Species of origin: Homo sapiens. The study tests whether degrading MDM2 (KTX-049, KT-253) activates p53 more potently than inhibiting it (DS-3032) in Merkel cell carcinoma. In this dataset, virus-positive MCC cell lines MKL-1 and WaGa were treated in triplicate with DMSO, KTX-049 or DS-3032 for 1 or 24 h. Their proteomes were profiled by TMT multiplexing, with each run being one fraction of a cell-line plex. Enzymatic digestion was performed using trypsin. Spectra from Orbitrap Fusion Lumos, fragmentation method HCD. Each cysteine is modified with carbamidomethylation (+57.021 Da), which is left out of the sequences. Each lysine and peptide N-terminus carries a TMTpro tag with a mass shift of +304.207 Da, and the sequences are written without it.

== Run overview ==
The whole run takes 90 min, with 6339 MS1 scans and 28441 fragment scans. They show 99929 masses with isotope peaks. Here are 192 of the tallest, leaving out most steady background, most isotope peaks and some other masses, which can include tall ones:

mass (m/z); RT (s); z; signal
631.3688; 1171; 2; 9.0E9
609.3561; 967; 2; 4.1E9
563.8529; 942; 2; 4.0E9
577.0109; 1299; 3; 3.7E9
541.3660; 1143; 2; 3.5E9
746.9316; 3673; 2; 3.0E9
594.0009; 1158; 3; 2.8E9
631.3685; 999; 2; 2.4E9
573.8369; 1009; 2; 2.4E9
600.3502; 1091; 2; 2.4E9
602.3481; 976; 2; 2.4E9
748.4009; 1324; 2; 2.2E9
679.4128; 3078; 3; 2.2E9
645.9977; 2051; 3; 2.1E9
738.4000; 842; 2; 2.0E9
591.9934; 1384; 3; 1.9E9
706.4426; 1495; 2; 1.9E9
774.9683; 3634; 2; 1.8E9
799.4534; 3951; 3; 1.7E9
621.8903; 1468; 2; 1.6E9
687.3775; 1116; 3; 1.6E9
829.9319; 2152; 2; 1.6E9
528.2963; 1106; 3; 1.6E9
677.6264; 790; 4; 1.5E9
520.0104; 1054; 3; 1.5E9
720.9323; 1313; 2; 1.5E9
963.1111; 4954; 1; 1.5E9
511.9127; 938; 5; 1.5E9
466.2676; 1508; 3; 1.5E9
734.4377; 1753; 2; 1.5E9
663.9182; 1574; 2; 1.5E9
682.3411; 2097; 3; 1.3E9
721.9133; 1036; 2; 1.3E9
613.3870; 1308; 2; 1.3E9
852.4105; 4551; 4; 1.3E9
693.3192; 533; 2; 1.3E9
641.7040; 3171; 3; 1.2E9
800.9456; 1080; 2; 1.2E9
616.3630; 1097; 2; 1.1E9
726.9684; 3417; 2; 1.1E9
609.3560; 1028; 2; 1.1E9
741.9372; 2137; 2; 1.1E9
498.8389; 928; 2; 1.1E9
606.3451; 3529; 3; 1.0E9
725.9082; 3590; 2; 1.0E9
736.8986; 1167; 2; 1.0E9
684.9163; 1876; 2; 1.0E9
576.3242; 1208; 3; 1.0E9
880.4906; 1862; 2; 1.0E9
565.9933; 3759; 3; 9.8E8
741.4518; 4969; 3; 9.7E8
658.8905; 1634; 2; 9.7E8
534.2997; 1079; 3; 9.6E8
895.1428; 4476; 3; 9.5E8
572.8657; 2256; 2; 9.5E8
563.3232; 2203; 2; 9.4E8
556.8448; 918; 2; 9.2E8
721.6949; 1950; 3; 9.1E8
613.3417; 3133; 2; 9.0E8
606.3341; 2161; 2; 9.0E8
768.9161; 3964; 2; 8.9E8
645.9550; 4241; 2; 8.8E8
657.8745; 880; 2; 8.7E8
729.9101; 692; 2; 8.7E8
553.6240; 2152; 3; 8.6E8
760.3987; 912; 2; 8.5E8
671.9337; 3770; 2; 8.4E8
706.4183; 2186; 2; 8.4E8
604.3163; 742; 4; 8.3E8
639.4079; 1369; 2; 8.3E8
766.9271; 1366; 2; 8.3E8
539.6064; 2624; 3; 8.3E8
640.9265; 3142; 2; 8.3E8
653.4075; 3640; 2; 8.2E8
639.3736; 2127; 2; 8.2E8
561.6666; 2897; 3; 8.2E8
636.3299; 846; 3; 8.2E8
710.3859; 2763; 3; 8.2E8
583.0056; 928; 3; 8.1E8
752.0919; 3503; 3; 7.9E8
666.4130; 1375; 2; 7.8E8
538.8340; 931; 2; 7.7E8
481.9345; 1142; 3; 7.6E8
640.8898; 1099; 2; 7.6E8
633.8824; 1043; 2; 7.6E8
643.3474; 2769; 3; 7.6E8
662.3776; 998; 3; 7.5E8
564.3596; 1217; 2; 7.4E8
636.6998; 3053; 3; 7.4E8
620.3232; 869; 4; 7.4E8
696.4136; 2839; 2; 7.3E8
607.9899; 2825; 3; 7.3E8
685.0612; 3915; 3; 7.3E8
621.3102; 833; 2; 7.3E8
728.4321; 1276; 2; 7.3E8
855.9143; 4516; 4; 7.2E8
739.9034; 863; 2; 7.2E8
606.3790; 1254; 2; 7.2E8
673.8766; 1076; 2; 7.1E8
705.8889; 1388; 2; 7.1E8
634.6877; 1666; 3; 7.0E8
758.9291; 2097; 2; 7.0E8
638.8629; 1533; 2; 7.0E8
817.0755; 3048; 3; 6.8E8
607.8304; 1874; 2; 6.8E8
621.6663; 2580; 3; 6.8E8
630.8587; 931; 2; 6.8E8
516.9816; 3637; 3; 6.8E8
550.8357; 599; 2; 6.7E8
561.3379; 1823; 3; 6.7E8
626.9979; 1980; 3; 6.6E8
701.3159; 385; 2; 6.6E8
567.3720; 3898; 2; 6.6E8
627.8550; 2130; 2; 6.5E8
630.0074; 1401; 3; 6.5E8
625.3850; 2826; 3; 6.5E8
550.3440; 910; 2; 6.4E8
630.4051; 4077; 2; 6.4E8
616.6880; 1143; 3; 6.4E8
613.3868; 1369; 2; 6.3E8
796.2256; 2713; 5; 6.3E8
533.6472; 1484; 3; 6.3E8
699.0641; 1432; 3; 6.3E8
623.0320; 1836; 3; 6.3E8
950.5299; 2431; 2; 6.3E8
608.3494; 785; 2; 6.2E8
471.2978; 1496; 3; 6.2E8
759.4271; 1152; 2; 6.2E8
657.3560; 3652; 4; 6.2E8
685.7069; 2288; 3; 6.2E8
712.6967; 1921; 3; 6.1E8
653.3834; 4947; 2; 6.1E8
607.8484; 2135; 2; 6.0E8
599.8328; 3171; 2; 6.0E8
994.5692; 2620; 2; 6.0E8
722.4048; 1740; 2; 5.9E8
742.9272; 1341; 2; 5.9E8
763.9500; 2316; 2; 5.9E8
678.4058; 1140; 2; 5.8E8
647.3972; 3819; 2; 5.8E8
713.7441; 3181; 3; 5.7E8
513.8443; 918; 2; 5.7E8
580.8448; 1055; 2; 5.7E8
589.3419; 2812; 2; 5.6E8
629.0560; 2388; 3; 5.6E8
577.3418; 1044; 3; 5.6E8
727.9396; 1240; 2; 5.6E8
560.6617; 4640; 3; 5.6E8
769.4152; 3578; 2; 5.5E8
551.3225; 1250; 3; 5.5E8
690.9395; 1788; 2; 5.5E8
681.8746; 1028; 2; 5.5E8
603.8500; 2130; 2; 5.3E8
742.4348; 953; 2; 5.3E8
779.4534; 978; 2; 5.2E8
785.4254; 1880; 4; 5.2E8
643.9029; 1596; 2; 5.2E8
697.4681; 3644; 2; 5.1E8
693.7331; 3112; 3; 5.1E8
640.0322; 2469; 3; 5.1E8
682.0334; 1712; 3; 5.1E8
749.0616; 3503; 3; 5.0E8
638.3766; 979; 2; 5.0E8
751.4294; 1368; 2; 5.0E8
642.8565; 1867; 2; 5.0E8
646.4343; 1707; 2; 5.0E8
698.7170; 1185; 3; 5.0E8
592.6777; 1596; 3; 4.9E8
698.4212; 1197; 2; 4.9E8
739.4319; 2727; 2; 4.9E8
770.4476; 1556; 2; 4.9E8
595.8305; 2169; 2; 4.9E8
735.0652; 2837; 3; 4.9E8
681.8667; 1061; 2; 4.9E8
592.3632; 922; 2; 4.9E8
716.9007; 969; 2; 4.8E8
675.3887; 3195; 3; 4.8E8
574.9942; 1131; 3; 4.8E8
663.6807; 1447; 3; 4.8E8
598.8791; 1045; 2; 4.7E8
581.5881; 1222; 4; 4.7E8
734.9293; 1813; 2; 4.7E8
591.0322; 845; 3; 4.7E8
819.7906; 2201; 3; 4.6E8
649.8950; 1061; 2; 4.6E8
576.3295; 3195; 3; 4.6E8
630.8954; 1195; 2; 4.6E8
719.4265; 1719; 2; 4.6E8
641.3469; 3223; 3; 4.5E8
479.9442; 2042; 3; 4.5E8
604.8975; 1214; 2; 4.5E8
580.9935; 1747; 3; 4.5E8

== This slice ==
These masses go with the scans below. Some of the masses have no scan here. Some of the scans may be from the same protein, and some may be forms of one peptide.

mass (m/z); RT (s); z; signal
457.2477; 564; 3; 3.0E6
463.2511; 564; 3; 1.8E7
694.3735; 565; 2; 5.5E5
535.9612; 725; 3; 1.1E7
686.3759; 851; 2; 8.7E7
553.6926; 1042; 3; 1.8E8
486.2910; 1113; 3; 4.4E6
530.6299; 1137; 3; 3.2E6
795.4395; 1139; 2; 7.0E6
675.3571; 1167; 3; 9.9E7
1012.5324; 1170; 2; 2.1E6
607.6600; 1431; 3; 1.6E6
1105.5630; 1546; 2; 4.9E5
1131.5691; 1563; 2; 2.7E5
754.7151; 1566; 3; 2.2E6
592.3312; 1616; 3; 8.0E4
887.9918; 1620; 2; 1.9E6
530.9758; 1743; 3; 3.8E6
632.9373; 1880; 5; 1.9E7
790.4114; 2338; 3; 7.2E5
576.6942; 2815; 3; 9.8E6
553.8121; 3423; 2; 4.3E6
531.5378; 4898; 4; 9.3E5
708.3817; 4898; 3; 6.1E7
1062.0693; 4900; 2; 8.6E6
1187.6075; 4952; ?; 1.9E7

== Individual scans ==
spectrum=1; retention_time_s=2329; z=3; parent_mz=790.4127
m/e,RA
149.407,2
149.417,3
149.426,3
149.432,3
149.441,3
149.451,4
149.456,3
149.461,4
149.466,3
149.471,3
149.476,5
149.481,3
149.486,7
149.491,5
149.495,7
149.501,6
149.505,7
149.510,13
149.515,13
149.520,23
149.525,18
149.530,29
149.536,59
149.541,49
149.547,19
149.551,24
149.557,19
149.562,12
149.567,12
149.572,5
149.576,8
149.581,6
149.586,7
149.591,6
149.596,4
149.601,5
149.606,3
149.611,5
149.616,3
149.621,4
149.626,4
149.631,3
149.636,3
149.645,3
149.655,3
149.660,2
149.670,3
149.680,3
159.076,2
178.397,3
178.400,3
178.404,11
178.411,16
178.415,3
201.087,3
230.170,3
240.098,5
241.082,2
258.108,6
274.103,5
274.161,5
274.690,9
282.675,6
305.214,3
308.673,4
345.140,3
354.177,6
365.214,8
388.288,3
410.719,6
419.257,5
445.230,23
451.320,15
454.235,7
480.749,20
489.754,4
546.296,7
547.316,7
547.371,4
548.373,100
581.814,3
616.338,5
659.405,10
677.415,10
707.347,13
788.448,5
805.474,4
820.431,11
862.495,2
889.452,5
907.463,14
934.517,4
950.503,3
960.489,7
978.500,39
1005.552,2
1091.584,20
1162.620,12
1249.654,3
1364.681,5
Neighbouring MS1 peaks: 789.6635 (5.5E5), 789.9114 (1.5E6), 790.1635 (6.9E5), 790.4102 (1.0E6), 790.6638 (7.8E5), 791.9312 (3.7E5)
Top hit: NQCLSAIASDAEQEPK
Probability: 0.99
Protein: Mediator of RNA polymerase II transcription subunit 13 (MED13, Q9UHV7)
Explained peaks:
451.32	y1
548.37	y2
274.69	y2^2+
677.42	y3
805.47	y4
934.52	y5
1005.55	y6
419.26	b1
547.32	b2
707.35	b3
820.43	b4
907.46	b5
978.50	b6
1091.58	b7
1162.62	b8
1249.65	b9
1364.68	b10
659.41	y3-H2O
788.45	y4-NH3
889.45	b5-H2O
960.49	b6-H2O
950.50	a6
274.10	ASD internal
345.14	ASDA internal
305.21	whole tag

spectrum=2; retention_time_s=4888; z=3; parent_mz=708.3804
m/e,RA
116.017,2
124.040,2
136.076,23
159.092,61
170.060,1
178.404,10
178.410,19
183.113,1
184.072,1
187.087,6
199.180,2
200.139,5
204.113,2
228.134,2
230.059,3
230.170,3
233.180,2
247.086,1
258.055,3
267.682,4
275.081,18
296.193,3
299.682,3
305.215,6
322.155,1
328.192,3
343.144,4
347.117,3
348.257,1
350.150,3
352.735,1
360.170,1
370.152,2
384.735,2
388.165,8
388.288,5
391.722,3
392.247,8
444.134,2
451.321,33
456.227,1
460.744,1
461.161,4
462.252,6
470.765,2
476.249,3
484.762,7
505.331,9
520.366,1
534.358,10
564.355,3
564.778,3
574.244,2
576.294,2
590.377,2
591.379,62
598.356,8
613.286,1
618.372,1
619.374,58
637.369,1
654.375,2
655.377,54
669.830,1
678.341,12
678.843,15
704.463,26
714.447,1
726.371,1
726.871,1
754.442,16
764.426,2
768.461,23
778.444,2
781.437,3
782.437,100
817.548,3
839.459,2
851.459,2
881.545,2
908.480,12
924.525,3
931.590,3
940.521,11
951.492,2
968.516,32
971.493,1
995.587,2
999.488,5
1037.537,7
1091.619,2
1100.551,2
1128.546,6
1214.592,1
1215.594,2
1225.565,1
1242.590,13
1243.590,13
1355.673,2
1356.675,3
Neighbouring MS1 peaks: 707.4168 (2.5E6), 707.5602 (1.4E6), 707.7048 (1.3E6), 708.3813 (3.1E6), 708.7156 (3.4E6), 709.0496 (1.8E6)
Top hit: SLNYWCNLLGM(+15.99)K
Probability: 0.99
Protein: Glyoxalase domain-containing protein 4 (GLOD4, Q9HC38)
Explained peaks:
451.32	y1
598.36	y2
299.68	y2^2+
655.38	y3
328.19	y3^2+
768.46	y4
384.74	y4^2+
881.55	y5
995.59	y6
392.25	b1
505.33	b2
619.37	b3
782.44	b4
968.52	b5
1128.55	b6
1242.59	b7
1355.67	b8
534.36	y2-CH4SO
267.68	y2-CH4SO^2+
637.37	y3-H2O
296.19	y3-CH4SO^2+
704.46	y4-CH4SO
352.74	y4-CH4SO^2+
817.55	y5-CH4SO
931.59	y6-CH4SO
1091.62	y7-CH4SO
764.43	b4-H2O
951.49	b5-NH3
1225.57	b7-NH3
591.38	a3
754.44	a4
940.52	a5
1100.55	a6
1214.59	a7
200.14	LN-CO internal
228.13	LN internal
247.09	CN-CO internal
275.08	CN internal
322.16	YW-CO internal
347.12	WC internal
350.15	YW internal
388.17	CNL internal
461.16	WCN internal
574.24	WCNL internal
136.08	Imm-Y
159.09	Imm-W
305.22	whole tag
1215.59	a7 iso1
1243.59	b7 iso1
1356.68	b8 iso1

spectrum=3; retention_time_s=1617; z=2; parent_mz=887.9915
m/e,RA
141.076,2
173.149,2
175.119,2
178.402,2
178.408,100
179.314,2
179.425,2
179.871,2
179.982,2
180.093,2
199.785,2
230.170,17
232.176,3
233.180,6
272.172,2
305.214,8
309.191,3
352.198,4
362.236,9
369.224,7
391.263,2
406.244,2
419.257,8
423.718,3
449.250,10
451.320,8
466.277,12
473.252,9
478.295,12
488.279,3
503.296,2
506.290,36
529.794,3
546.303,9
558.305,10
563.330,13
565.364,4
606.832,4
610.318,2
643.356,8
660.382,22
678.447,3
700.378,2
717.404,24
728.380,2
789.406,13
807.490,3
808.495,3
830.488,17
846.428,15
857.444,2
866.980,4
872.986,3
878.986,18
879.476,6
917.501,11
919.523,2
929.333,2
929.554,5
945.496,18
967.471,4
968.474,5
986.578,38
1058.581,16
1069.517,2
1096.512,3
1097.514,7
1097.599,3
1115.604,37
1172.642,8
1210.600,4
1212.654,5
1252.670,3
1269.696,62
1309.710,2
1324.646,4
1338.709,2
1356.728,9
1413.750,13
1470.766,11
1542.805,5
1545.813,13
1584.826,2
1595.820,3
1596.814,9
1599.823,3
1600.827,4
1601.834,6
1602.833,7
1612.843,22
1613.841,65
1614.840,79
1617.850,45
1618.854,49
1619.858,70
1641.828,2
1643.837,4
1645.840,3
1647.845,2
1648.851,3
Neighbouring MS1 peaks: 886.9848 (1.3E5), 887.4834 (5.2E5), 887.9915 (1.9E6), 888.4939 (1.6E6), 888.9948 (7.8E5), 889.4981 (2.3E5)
Top hit: GGSPGEGVLGPPPPPR
Probability: 0.99
Protein: Integrator complex subunit 5 (INTS5, Q6P9B9)
Explained peaks:
175.12	y1
272.17	y2
369.22	y3
466.28	y4
563.33	y5
660.38	y6
717.40	y7
830.49	y8
929.55	y9
986.58	y10
1172.64	y12
1269.70	y13
1356.73	y14
1413.75	y15
362.24	b1
419.26	b2
506.29	b3
789.41	b6
846.43	b7
945.50	b8
1058.58	b9
1115.60	b10
1212.65	b11
1309.71	b12
352.20	y3-NH3
449.25	y4-NH3
546.30	y5-NH3
643.36	y6-NH3
700.38	y7-NH3
1252.67	y13-NH3
1338.71	y14-H2O
488.28	b3-H2O
1097.60	b10-H2O
391.26	a2
478.30	a3
917.50	a8
878.99	prec-H2O^2+
879.48	prec-NH3^2+
305.21	whole tag

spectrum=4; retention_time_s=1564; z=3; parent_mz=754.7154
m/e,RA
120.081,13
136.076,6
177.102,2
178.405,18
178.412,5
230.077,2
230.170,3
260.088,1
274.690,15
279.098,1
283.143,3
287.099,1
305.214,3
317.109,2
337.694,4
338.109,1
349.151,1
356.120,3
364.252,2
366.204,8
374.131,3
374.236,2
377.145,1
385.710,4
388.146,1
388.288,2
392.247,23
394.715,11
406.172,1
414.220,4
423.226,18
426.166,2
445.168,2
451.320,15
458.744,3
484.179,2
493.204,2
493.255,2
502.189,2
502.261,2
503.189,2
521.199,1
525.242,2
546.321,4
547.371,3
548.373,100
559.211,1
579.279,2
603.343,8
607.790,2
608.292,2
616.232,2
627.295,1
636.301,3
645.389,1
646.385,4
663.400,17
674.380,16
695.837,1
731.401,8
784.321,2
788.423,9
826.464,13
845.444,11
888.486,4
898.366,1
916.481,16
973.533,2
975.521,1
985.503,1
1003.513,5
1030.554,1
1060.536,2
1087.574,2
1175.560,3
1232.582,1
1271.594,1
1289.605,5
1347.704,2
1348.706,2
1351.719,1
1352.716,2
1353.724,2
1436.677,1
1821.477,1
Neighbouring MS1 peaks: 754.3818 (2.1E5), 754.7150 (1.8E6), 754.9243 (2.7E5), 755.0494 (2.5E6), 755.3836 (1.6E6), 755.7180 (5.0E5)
Top hit: SPGGAGGGASGDGGFYDPK
Probability: 0.99
Protein: Isoform Alpha of Nectin-2 (NECTIN2, Q92692-2)
Explained peaks:
451.32	y1
548.37	y2
274.69	y2^2+
663.40	y3
826.46	y4
973.53	y5
1030.55	y6
1087.57	y7
392.25	b1
546.32	b3
603.34	b4
674.38	b5
731.40	b6
788.42	b7
845.44	b8
916.48	b9
1003.51	b10
1060.54	b11
1175.56	b12
1232.58	b13
1289.61	b14
1436.68	b15
645.39	y3-H2O
985.50	b10-H2O
1271.59	b14-H2O
364.25	a1
646.39	a5
888.49	a9
975.52	a10
230.08	GDG internal
260.09	SGD internal
279.10	YD internal
287.10	GDGG internal
317.11	SGDG internal
377.15	DGGF internal
426.17	FYD internal
120.08	Imm-F
136.08	Imm-Y
305.21	whole tag

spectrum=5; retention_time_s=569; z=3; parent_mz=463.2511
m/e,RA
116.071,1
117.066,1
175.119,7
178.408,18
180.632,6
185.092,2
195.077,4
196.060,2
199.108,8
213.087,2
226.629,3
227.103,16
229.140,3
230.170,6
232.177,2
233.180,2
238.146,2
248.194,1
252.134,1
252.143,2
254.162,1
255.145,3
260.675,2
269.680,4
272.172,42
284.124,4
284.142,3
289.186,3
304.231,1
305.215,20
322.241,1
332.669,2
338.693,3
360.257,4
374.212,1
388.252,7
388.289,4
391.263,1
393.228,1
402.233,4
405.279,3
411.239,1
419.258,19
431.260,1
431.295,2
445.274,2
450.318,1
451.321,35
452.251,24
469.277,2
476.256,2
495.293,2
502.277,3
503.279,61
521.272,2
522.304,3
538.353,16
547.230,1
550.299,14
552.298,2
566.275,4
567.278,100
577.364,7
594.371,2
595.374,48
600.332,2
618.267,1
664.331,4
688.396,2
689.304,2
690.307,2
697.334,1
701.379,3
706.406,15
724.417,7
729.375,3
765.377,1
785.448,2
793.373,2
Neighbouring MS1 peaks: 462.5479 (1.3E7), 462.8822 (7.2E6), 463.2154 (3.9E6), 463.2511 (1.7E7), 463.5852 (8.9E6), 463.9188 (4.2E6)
Top hit: M(+15.99)DPEGSK
Probability: 0.99
Protein: Glyoxalase domain-containing protein 4 (GLOD4, Q9HC38)
Explained peaks:
451.32	y1
538.35	y2
269.68	y2^2+
595.37	y3
724.42	y4
411.24	y5^2+
452.25	b1
567.28	b2
664.33	b3
793.37	b4
260.68	y2-H2O^2+
577.36	y3-H2O
289.19	y3-H2O^2+
706.41	y4-H2O
402.23	y5-H2O^2+
503.28	b2-CH4SO
600.33	b3-CH4SO
729.38	b4-CH4SO
765.38	a4
185.09	DP-CO internal
199.11	PE-CO internal
213.09	DP internal
227.10	PE internal
284.12	PEG internal
305.22	whole tag

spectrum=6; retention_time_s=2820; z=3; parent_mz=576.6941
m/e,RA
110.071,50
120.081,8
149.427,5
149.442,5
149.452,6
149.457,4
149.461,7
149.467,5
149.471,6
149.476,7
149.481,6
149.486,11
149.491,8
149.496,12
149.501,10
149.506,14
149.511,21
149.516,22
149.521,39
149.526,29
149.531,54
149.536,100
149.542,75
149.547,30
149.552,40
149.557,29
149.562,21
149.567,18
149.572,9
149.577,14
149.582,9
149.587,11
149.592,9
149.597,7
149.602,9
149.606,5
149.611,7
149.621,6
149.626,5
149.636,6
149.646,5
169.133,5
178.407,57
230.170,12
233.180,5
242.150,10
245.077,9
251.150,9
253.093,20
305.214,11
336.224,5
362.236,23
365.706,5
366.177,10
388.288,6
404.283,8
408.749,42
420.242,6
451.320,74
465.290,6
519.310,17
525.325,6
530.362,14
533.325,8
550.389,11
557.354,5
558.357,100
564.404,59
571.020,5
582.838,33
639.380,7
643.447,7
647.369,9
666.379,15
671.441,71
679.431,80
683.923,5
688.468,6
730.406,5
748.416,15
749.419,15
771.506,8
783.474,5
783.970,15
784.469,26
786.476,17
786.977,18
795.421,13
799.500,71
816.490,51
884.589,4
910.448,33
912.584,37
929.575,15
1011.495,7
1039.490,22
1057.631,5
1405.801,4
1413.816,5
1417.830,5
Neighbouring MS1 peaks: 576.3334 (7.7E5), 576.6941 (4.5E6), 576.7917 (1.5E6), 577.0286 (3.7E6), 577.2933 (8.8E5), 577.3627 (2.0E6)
Top hit: GPVLQLHDLK
Probability: 0.99
Protein: Cell surface glycoprotein MUC18 (MCAM, P43121)
Explained peaks:
451.32	y1
564.40	y2
679.43	y3
816.49	y4
408.75	y4^2+
929.58	y5
465.29	y5^2+
1057.63	y6
683.92	y9^2+
362.24	b1
558.36	b3
671.44	b4
799.50	b5
912.58	b6
525.33	b7^2+
582.84	b8^2+
639.38	b9^2+
530.36	a3
643.45	a4
771.51	a5
884.59	a6
571.02	prec-NH3^3+
366.18	LHD internal
110.07	Imm-H
305.21	whole tag

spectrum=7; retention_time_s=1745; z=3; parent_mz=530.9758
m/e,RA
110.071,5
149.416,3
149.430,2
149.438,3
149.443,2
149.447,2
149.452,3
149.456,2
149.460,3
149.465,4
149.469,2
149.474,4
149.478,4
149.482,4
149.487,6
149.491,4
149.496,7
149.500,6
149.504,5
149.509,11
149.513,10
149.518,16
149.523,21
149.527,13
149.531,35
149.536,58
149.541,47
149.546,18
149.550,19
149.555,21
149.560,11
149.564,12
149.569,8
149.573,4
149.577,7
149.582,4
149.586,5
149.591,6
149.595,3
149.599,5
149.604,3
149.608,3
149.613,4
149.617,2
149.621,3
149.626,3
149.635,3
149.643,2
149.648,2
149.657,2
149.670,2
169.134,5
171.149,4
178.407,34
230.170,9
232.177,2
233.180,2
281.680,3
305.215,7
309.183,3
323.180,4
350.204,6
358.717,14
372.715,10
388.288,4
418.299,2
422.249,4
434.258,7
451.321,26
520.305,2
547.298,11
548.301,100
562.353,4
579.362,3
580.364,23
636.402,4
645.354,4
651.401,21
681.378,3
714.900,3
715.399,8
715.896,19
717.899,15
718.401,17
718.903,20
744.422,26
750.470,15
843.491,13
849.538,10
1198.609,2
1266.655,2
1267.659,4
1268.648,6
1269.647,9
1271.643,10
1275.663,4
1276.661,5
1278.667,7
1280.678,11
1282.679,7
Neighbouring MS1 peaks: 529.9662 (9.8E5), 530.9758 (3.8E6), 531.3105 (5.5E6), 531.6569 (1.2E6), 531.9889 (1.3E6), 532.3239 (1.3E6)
Top hit: unknown

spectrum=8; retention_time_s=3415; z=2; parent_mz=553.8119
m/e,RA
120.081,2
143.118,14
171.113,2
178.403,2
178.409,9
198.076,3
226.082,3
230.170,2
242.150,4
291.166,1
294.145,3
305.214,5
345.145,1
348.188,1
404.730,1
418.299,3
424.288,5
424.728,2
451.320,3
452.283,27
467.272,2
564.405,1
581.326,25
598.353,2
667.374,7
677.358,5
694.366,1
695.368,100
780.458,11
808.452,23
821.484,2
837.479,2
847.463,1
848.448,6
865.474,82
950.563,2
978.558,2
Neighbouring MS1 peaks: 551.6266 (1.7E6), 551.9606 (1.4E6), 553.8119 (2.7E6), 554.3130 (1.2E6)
Top hit: unidentified

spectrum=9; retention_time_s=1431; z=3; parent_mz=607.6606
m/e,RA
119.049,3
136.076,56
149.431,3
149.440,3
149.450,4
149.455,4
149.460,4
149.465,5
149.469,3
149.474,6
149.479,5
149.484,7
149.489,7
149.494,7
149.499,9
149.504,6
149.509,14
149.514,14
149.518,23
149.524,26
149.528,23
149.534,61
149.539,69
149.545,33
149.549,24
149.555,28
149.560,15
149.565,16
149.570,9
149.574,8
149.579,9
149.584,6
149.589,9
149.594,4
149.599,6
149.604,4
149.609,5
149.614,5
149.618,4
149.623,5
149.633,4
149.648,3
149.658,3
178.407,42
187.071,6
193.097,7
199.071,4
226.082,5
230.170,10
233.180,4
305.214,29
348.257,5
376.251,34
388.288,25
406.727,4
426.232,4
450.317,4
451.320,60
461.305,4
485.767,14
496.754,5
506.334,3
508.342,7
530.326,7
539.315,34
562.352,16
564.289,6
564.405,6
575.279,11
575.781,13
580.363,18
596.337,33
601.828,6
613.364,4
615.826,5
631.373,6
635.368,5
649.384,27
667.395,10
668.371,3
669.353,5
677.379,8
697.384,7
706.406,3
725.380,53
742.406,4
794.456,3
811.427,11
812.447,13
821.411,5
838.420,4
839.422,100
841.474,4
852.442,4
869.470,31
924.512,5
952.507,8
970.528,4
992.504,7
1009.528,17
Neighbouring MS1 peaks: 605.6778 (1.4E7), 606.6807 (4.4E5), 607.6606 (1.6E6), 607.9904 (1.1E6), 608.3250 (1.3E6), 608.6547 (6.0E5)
Top hit: AYGENIGYS(-18.01)EK
Probability: 0.85
Protein: Sodium/potassium-transporting ATPase subunit beta-1 (ATP1B1, P05026)
Explained peaks:
451.32	y1
580.36	y2
649.38	y3
812.45	y4
406.73	y4^2+
869.47	y5
376.25	b1
539.32	b2
596.34	b3
725.38	b4
839.42	b5
952.51	b6
1009.53	b7
562.35	y2-H2O
631.37	y3-H2O
852.44	y5-NH3
426.23	y5-H2O^2+
821.41	b5-H2O
992.50	b7-NH3
348.26	a1
697.38	a4
811.43	a5
924.51	a6
136.08	Imm-Y
305.21	whole tag

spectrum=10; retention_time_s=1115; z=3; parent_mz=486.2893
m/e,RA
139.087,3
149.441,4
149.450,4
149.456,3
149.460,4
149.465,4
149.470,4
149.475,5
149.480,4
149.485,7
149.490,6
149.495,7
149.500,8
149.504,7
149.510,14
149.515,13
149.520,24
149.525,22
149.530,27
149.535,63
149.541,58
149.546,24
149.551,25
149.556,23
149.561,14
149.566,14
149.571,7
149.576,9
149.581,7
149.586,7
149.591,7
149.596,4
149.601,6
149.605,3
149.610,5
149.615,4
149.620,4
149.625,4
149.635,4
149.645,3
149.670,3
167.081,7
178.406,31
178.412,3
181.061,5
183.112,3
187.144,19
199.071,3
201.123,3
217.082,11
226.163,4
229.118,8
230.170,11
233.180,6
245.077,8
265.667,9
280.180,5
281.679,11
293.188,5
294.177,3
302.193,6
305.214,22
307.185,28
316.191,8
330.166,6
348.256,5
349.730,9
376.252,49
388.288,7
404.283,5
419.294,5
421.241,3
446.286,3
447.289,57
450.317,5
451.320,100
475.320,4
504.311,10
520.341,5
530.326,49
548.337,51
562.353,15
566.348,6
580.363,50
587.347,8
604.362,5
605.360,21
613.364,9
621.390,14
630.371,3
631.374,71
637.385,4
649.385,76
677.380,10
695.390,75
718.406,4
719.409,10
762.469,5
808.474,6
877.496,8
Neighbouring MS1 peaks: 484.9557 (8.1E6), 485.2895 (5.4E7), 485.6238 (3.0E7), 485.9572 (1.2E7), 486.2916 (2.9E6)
Top hit: AATTLDEK
Probability: 0.99
Protein: Probable ATP-dependent RNA helicase DDX27 (DDX27, Q96GQ7)
Explained peaks:
451.32	y1
226.16	y1^2+
580.36	y2
695.39	y3
808.47	y4
376.25	b1
447.29	b2
548.34	b3
649.39	b4
762.47	b5
877.50	b6
562.35	y2-H2O
281.68	y2-H2O^2+
677.38	y3-H2O
530.33	b3-H2O
631.37	b4-H2O
348.26	a1
419.29	a2
520.34	a3
621.39	a4
201.12	LD-CO internal
217.08	DE-CO internal
229.12	LD internal
245.08	DE internal
330.17	TLD internal
305.21	whole tag

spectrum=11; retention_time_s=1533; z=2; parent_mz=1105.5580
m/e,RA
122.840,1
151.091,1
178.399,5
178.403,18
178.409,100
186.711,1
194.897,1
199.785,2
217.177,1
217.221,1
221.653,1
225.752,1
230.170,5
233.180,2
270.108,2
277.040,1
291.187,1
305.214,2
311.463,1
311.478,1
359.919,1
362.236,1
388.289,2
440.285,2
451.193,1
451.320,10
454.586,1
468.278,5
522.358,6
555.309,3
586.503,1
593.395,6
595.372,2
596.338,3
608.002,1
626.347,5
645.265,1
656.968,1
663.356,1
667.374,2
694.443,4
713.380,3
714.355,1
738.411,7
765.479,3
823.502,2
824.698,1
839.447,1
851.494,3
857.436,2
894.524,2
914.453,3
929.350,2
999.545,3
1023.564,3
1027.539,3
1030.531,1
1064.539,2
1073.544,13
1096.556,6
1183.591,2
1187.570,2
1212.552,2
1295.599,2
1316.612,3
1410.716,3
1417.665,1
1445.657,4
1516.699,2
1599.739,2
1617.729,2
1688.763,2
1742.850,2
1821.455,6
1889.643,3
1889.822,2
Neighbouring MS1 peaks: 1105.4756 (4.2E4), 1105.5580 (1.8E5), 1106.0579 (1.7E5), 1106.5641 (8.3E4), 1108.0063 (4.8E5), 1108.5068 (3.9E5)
Top hit: YSASSGGLCEEATAAK
Probability: 0.90
Protein: Mediator of RNA polymerase II transcription subunit 13 (MED13, Q9UHV7)
Explained peaks:
451.32	y1
522.36	y2
593.40	y3
694.44	y4
765.48	y5
894.52	y6
1023.56	y7
1183.59	y8
1410.72	y11
1742.85	y15
468.28	b1
555.31	b2
626.35	b3
713.38	b4
857.44	b6
914.45	b7
1027.54	b8
1187.57	b9
1316.61	b10
1445.66	b11
1516.70	b12
1617.73	b13
1688.76	b14
1599.74	b13-H2O
440.29	a1
999.55	a8
1417.67	a11
1096.56	prec-H2O^2+
305.21	whole tag

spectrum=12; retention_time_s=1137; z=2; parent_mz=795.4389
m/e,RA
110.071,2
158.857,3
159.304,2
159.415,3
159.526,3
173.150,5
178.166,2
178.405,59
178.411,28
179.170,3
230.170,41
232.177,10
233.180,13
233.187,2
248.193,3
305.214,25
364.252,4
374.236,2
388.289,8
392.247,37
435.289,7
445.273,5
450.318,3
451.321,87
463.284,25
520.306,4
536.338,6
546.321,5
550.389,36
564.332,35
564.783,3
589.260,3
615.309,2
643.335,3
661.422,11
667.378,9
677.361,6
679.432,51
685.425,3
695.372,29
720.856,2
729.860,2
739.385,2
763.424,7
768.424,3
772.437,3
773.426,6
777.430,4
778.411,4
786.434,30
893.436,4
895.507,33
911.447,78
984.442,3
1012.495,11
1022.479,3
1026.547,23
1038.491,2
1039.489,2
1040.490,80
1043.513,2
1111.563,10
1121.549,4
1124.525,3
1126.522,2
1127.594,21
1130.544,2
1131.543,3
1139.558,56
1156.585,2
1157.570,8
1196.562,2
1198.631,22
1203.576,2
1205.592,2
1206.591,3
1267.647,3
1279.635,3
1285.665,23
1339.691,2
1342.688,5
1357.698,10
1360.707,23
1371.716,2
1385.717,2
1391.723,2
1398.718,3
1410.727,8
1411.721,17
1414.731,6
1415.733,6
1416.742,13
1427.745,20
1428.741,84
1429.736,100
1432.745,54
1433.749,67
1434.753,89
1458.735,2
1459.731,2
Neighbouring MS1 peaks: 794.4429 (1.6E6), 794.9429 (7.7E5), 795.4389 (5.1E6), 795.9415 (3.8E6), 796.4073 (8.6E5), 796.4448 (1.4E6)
Top hit: SATMTDEVK
Probability: 0.99
Protein: Probable ATP-dependent RNA helicase DDX27 (DDX27, Q96GQ7)
Explained peaks:
451.32	y1
550.39	y2
679.43	y3
895.51	y5
1026.55	y6
1127.59	y7
1198.63	y8
392.25	b1
463.28	b2
564.33	b3
695.37	b4
911.45	b6
1040.49	b7
1139.56	b8
661.42	y3-H2O
777.43	y4-NH3
445.27	b2-H2O
546.32	b3-H2O
677.36	b4-H2O
778.41	b5-H2O
893.44	b6-H2O
1022.48	b7-H2O
1121.55	b8-H2O
364.25	a1
435.29	a2
536.34	a3
667.38	a4
1012.50	a7
1111.56	a8
786.43	prec-H2O^2+
305.21	whole tag

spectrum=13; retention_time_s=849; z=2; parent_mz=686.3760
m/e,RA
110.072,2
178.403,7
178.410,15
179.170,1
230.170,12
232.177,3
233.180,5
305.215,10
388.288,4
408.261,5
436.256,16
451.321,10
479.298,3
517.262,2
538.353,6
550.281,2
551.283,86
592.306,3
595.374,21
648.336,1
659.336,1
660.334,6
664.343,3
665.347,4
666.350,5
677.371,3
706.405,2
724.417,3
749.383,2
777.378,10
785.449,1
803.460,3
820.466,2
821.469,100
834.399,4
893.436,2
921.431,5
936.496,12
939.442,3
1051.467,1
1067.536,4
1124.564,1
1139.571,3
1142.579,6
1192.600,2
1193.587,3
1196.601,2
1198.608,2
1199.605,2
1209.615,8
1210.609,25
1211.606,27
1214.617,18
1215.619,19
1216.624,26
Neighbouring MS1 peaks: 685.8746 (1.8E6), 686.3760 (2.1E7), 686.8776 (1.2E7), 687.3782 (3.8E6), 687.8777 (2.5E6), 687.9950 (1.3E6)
Against scan 5, the neutral mass is about 15.99 Da lighter. Recurring here: scan 5's y1, y2, y3 and y4. Shifted by that mass: that scan's b1 to 436.26, b2 to 551.28, b3 to 648.34, b4 to 777.38.
Top hit: MDPEGSK
Probability: 0.99
Protein: Glyoxalase domain-containing protein 4 (GLOD4, Q9HC38)
Explained peaks:
451.32	y1
538.35	y2
595.37	y3
724.42	y4
821.47	y5
936.50	y6
436.26	b1
551.28	b2
648.34	b3
777.38	b4
834.40	b5
921.43	b6
706.41	y4-H2O
803.46	y5-H2O
408.26	a1
749.38	a4
893.44	a6
677.37	prec-H2O^2+
305.22	whole tag

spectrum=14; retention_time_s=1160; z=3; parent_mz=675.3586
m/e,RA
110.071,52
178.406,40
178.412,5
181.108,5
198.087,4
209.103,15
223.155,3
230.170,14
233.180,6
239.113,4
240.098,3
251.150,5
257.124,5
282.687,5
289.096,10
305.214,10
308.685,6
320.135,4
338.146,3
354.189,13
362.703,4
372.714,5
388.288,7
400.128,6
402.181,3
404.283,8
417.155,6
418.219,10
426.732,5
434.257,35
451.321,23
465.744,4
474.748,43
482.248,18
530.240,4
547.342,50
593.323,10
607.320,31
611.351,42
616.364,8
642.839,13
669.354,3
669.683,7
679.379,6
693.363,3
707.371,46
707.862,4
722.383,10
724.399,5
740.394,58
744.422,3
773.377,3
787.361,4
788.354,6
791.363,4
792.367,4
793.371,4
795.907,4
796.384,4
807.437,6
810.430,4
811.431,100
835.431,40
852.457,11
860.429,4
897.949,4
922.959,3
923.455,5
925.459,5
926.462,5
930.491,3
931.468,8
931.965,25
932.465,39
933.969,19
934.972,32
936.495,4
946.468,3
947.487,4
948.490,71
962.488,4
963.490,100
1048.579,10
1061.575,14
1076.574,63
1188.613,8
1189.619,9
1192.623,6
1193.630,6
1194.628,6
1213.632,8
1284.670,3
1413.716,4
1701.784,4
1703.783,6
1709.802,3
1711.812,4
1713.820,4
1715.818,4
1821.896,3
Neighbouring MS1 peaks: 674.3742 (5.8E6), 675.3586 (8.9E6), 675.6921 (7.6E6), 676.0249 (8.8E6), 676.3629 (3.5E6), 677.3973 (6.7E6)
Top hit: ELCQQIHAECK
Probability: 0.99
Protein: ATP-dependent RNA helicase DDX42 (DDX42, Q86XP3)
Explained peaks:
451.32	y1
611.35	y2
740.39	y3
811.43	y4
948.49	y5
474.75	y5^2+
1061.58	y6
795.91	y10^2+
434.26	b1
547.34	b2
707.37	b3
835.43	b4
963.49	b5
1076.57	b6
1213.63	b7
607.32	b7^2+
1284.67	b8
642.84	b8^2+
1413.72	b9
722.38	y3-H2O
931.47	y5-NH3
465.74	y5-H2O^2+
946.47	b5-NH3
679.38	a3
807.44	a4
1048.58	a6
669.35	prec-H2O^3+
669.68	prec-NH3^3+
181.11	HA-CO internal
209.10	HA internal
223.16	IH-CO internal
251.15	IH internal
257.12	QQ internal
289.10	CQ internal
320.14	HAE-H2O internal
338.15	HAE internal
402.18	LCQ internal
417.16	CQQ internal
530.24	LCQQ internal
110.07	Imm-H
305.21	whole tag

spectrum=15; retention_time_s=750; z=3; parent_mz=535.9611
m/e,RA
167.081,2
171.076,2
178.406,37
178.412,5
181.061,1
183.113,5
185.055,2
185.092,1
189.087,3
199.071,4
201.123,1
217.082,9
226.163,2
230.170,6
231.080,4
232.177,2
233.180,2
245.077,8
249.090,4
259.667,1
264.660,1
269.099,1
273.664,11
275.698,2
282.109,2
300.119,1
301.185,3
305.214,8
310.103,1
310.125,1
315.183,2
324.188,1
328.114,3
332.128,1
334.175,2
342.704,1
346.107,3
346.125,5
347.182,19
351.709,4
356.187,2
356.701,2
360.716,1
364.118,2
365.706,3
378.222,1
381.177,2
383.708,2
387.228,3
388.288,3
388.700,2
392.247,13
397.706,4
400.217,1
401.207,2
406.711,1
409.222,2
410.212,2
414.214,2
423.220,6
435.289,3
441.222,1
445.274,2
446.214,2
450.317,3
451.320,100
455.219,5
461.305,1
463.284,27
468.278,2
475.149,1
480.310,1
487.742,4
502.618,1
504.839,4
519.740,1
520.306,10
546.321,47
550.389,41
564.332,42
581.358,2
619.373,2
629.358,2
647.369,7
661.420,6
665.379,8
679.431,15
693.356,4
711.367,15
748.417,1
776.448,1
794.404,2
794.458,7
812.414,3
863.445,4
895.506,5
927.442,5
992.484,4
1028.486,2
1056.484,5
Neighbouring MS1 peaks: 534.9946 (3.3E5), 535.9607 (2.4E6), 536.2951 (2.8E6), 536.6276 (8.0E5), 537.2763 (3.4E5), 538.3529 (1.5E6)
Compared with scan 12, the neutral mass is about 16.00 Da heavier. Recurring here: scan 12's b1, b2, b3, y1, y2, y3 and y5. Shifted by that mass: that scan's b4 to 711.37, b6 to 927.44, b7 to 1056.48.
Top hit: SATM(+15.99)TDEVK
Probability: 0.99
Protein: Probable ATP-dependent RNA helicase DDX27 (DDX27, Q96GQ7)
Explained peaks:
451.32	y1
226.16	y1^2+
550.39	y2
275.70	y2^2+
679.43	y3
794.46	y4
895.51	y5
392.25	b1
463.28	b2
564.33	b3
711.37	b4
812.41	b5
927.44	b6
1056.48	b7
661.42	y3-H2O
776.45	y4-H2O
445.27	b2-H2O
546.32	b3-H2O
647.37	b4-CH4SO
693.36	b4-H2O
748.42	b5-CH4SO
794.40	b5-H2O
863.45	b6-CH4SO
992.48	b7-CH4SO
435.29	a2
1028.49	a7
189.09	TD-CO internal
199.07	TD-H2O internal
217.08	TD internal
231.08	TM(+15.99)-H2O internal
245.08	DE internal
249.09	TM(+15.99) internal
328.11	TDE-H2O internal
346.11	M(+15.99)TD-H2O internal
346.13	TDE internal
364.12	M(+15.99)TD internal
305.21	whole tag

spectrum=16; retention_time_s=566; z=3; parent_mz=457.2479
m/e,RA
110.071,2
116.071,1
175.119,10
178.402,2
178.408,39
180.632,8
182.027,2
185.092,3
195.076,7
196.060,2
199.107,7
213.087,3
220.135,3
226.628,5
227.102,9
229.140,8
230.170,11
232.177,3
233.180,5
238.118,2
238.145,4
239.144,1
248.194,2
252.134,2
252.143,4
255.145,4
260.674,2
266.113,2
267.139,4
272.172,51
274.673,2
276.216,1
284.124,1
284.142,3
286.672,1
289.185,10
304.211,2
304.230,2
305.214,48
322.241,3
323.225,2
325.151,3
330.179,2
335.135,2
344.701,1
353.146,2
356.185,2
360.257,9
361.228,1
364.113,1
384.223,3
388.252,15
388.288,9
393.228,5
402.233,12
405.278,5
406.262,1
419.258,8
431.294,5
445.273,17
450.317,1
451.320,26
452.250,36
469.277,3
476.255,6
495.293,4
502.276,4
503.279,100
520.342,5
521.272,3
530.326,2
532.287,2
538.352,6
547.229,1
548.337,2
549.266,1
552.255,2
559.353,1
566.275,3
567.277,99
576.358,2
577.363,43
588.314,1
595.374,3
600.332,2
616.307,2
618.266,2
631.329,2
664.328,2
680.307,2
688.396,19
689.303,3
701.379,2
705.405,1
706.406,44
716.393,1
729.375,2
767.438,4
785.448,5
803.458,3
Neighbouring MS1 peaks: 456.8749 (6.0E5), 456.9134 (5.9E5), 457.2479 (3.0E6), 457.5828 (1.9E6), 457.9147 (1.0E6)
Top hit: none found

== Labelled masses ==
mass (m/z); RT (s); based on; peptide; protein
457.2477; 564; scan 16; unassigned; -
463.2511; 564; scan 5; M(+15.99)DPEGSK; GLOD4
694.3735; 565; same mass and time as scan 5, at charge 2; M(+15.99)DPEGSK; GLOD4
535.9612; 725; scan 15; SATM(+15.99)TDEVK; DDX27
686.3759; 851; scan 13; MDPEGSK; GLOD4
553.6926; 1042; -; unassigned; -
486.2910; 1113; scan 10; AATTLDEK; DDX27
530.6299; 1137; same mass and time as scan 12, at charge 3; SATMTDEVK; DDX27
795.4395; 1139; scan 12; SATMTDEVK; DDX27
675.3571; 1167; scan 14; ELCQQIHAECK; DDX42
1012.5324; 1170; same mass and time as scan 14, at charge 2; ELCQQIHAECK; DDX42
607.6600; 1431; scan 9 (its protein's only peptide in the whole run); AYGENIGYS(-18.01)EK; ATP1B1 (rests on one peptide)
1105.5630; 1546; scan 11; YSASSGGLCEEATAAK; MED13
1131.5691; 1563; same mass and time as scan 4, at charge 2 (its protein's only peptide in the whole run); SPGGAGGGASGDGGFYDPK; NECTIN2 (rests on one peptide)
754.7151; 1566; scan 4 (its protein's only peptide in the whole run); SPGGAGGGASGDGGFYDPK; NECTIN2 (rests on one peptide)
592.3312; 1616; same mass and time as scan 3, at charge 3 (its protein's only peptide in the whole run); GGSPGEGVLGPPPPPR; INTS5 (rests on one peptide)
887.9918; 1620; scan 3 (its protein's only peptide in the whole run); GGSPGEGVLGPPPPPR; INTS5 (rests on one peptide)
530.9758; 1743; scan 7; unassigned; -
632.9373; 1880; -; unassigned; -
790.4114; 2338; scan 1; NQCLSAIASDAEQEPK; MED13
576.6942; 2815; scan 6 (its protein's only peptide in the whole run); GPVLQLHDLK; MCAM (rests on one peptide)
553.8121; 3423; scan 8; unassigned; -
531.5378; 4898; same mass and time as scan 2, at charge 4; SLNYWCNLLGM(+15.99)K; GLOD4
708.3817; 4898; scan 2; SLNYWCNLLGM(+15.99)K; GLOD4
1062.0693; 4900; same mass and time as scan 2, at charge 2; SLNYWCNLLGM(+15.99)K; GLOD4
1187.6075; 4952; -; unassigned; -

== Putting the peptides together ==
- Scans 1 and 11: 2 peptides of Mediator of RNA polymerase II transcription subunit 13 (MED13, Q9UHV7). These scans cover residues 394-409 and 679-694 of its 2174 residues.
- Scans 2, 5 and 13: 2 peptides of Glyoxalase domain-containing protein 4 (GLOD4, Q9HC38). These scans cover residues 166-177 and 282-288 of its 313 residues.
- Scans 10, 12 and 15: 2 peptides of Probable ATP-dependent RNA helicase DDX27 (DDX27, Q96GQ7). These scans cover residues 82-89 and 371-379 of its 765 residues.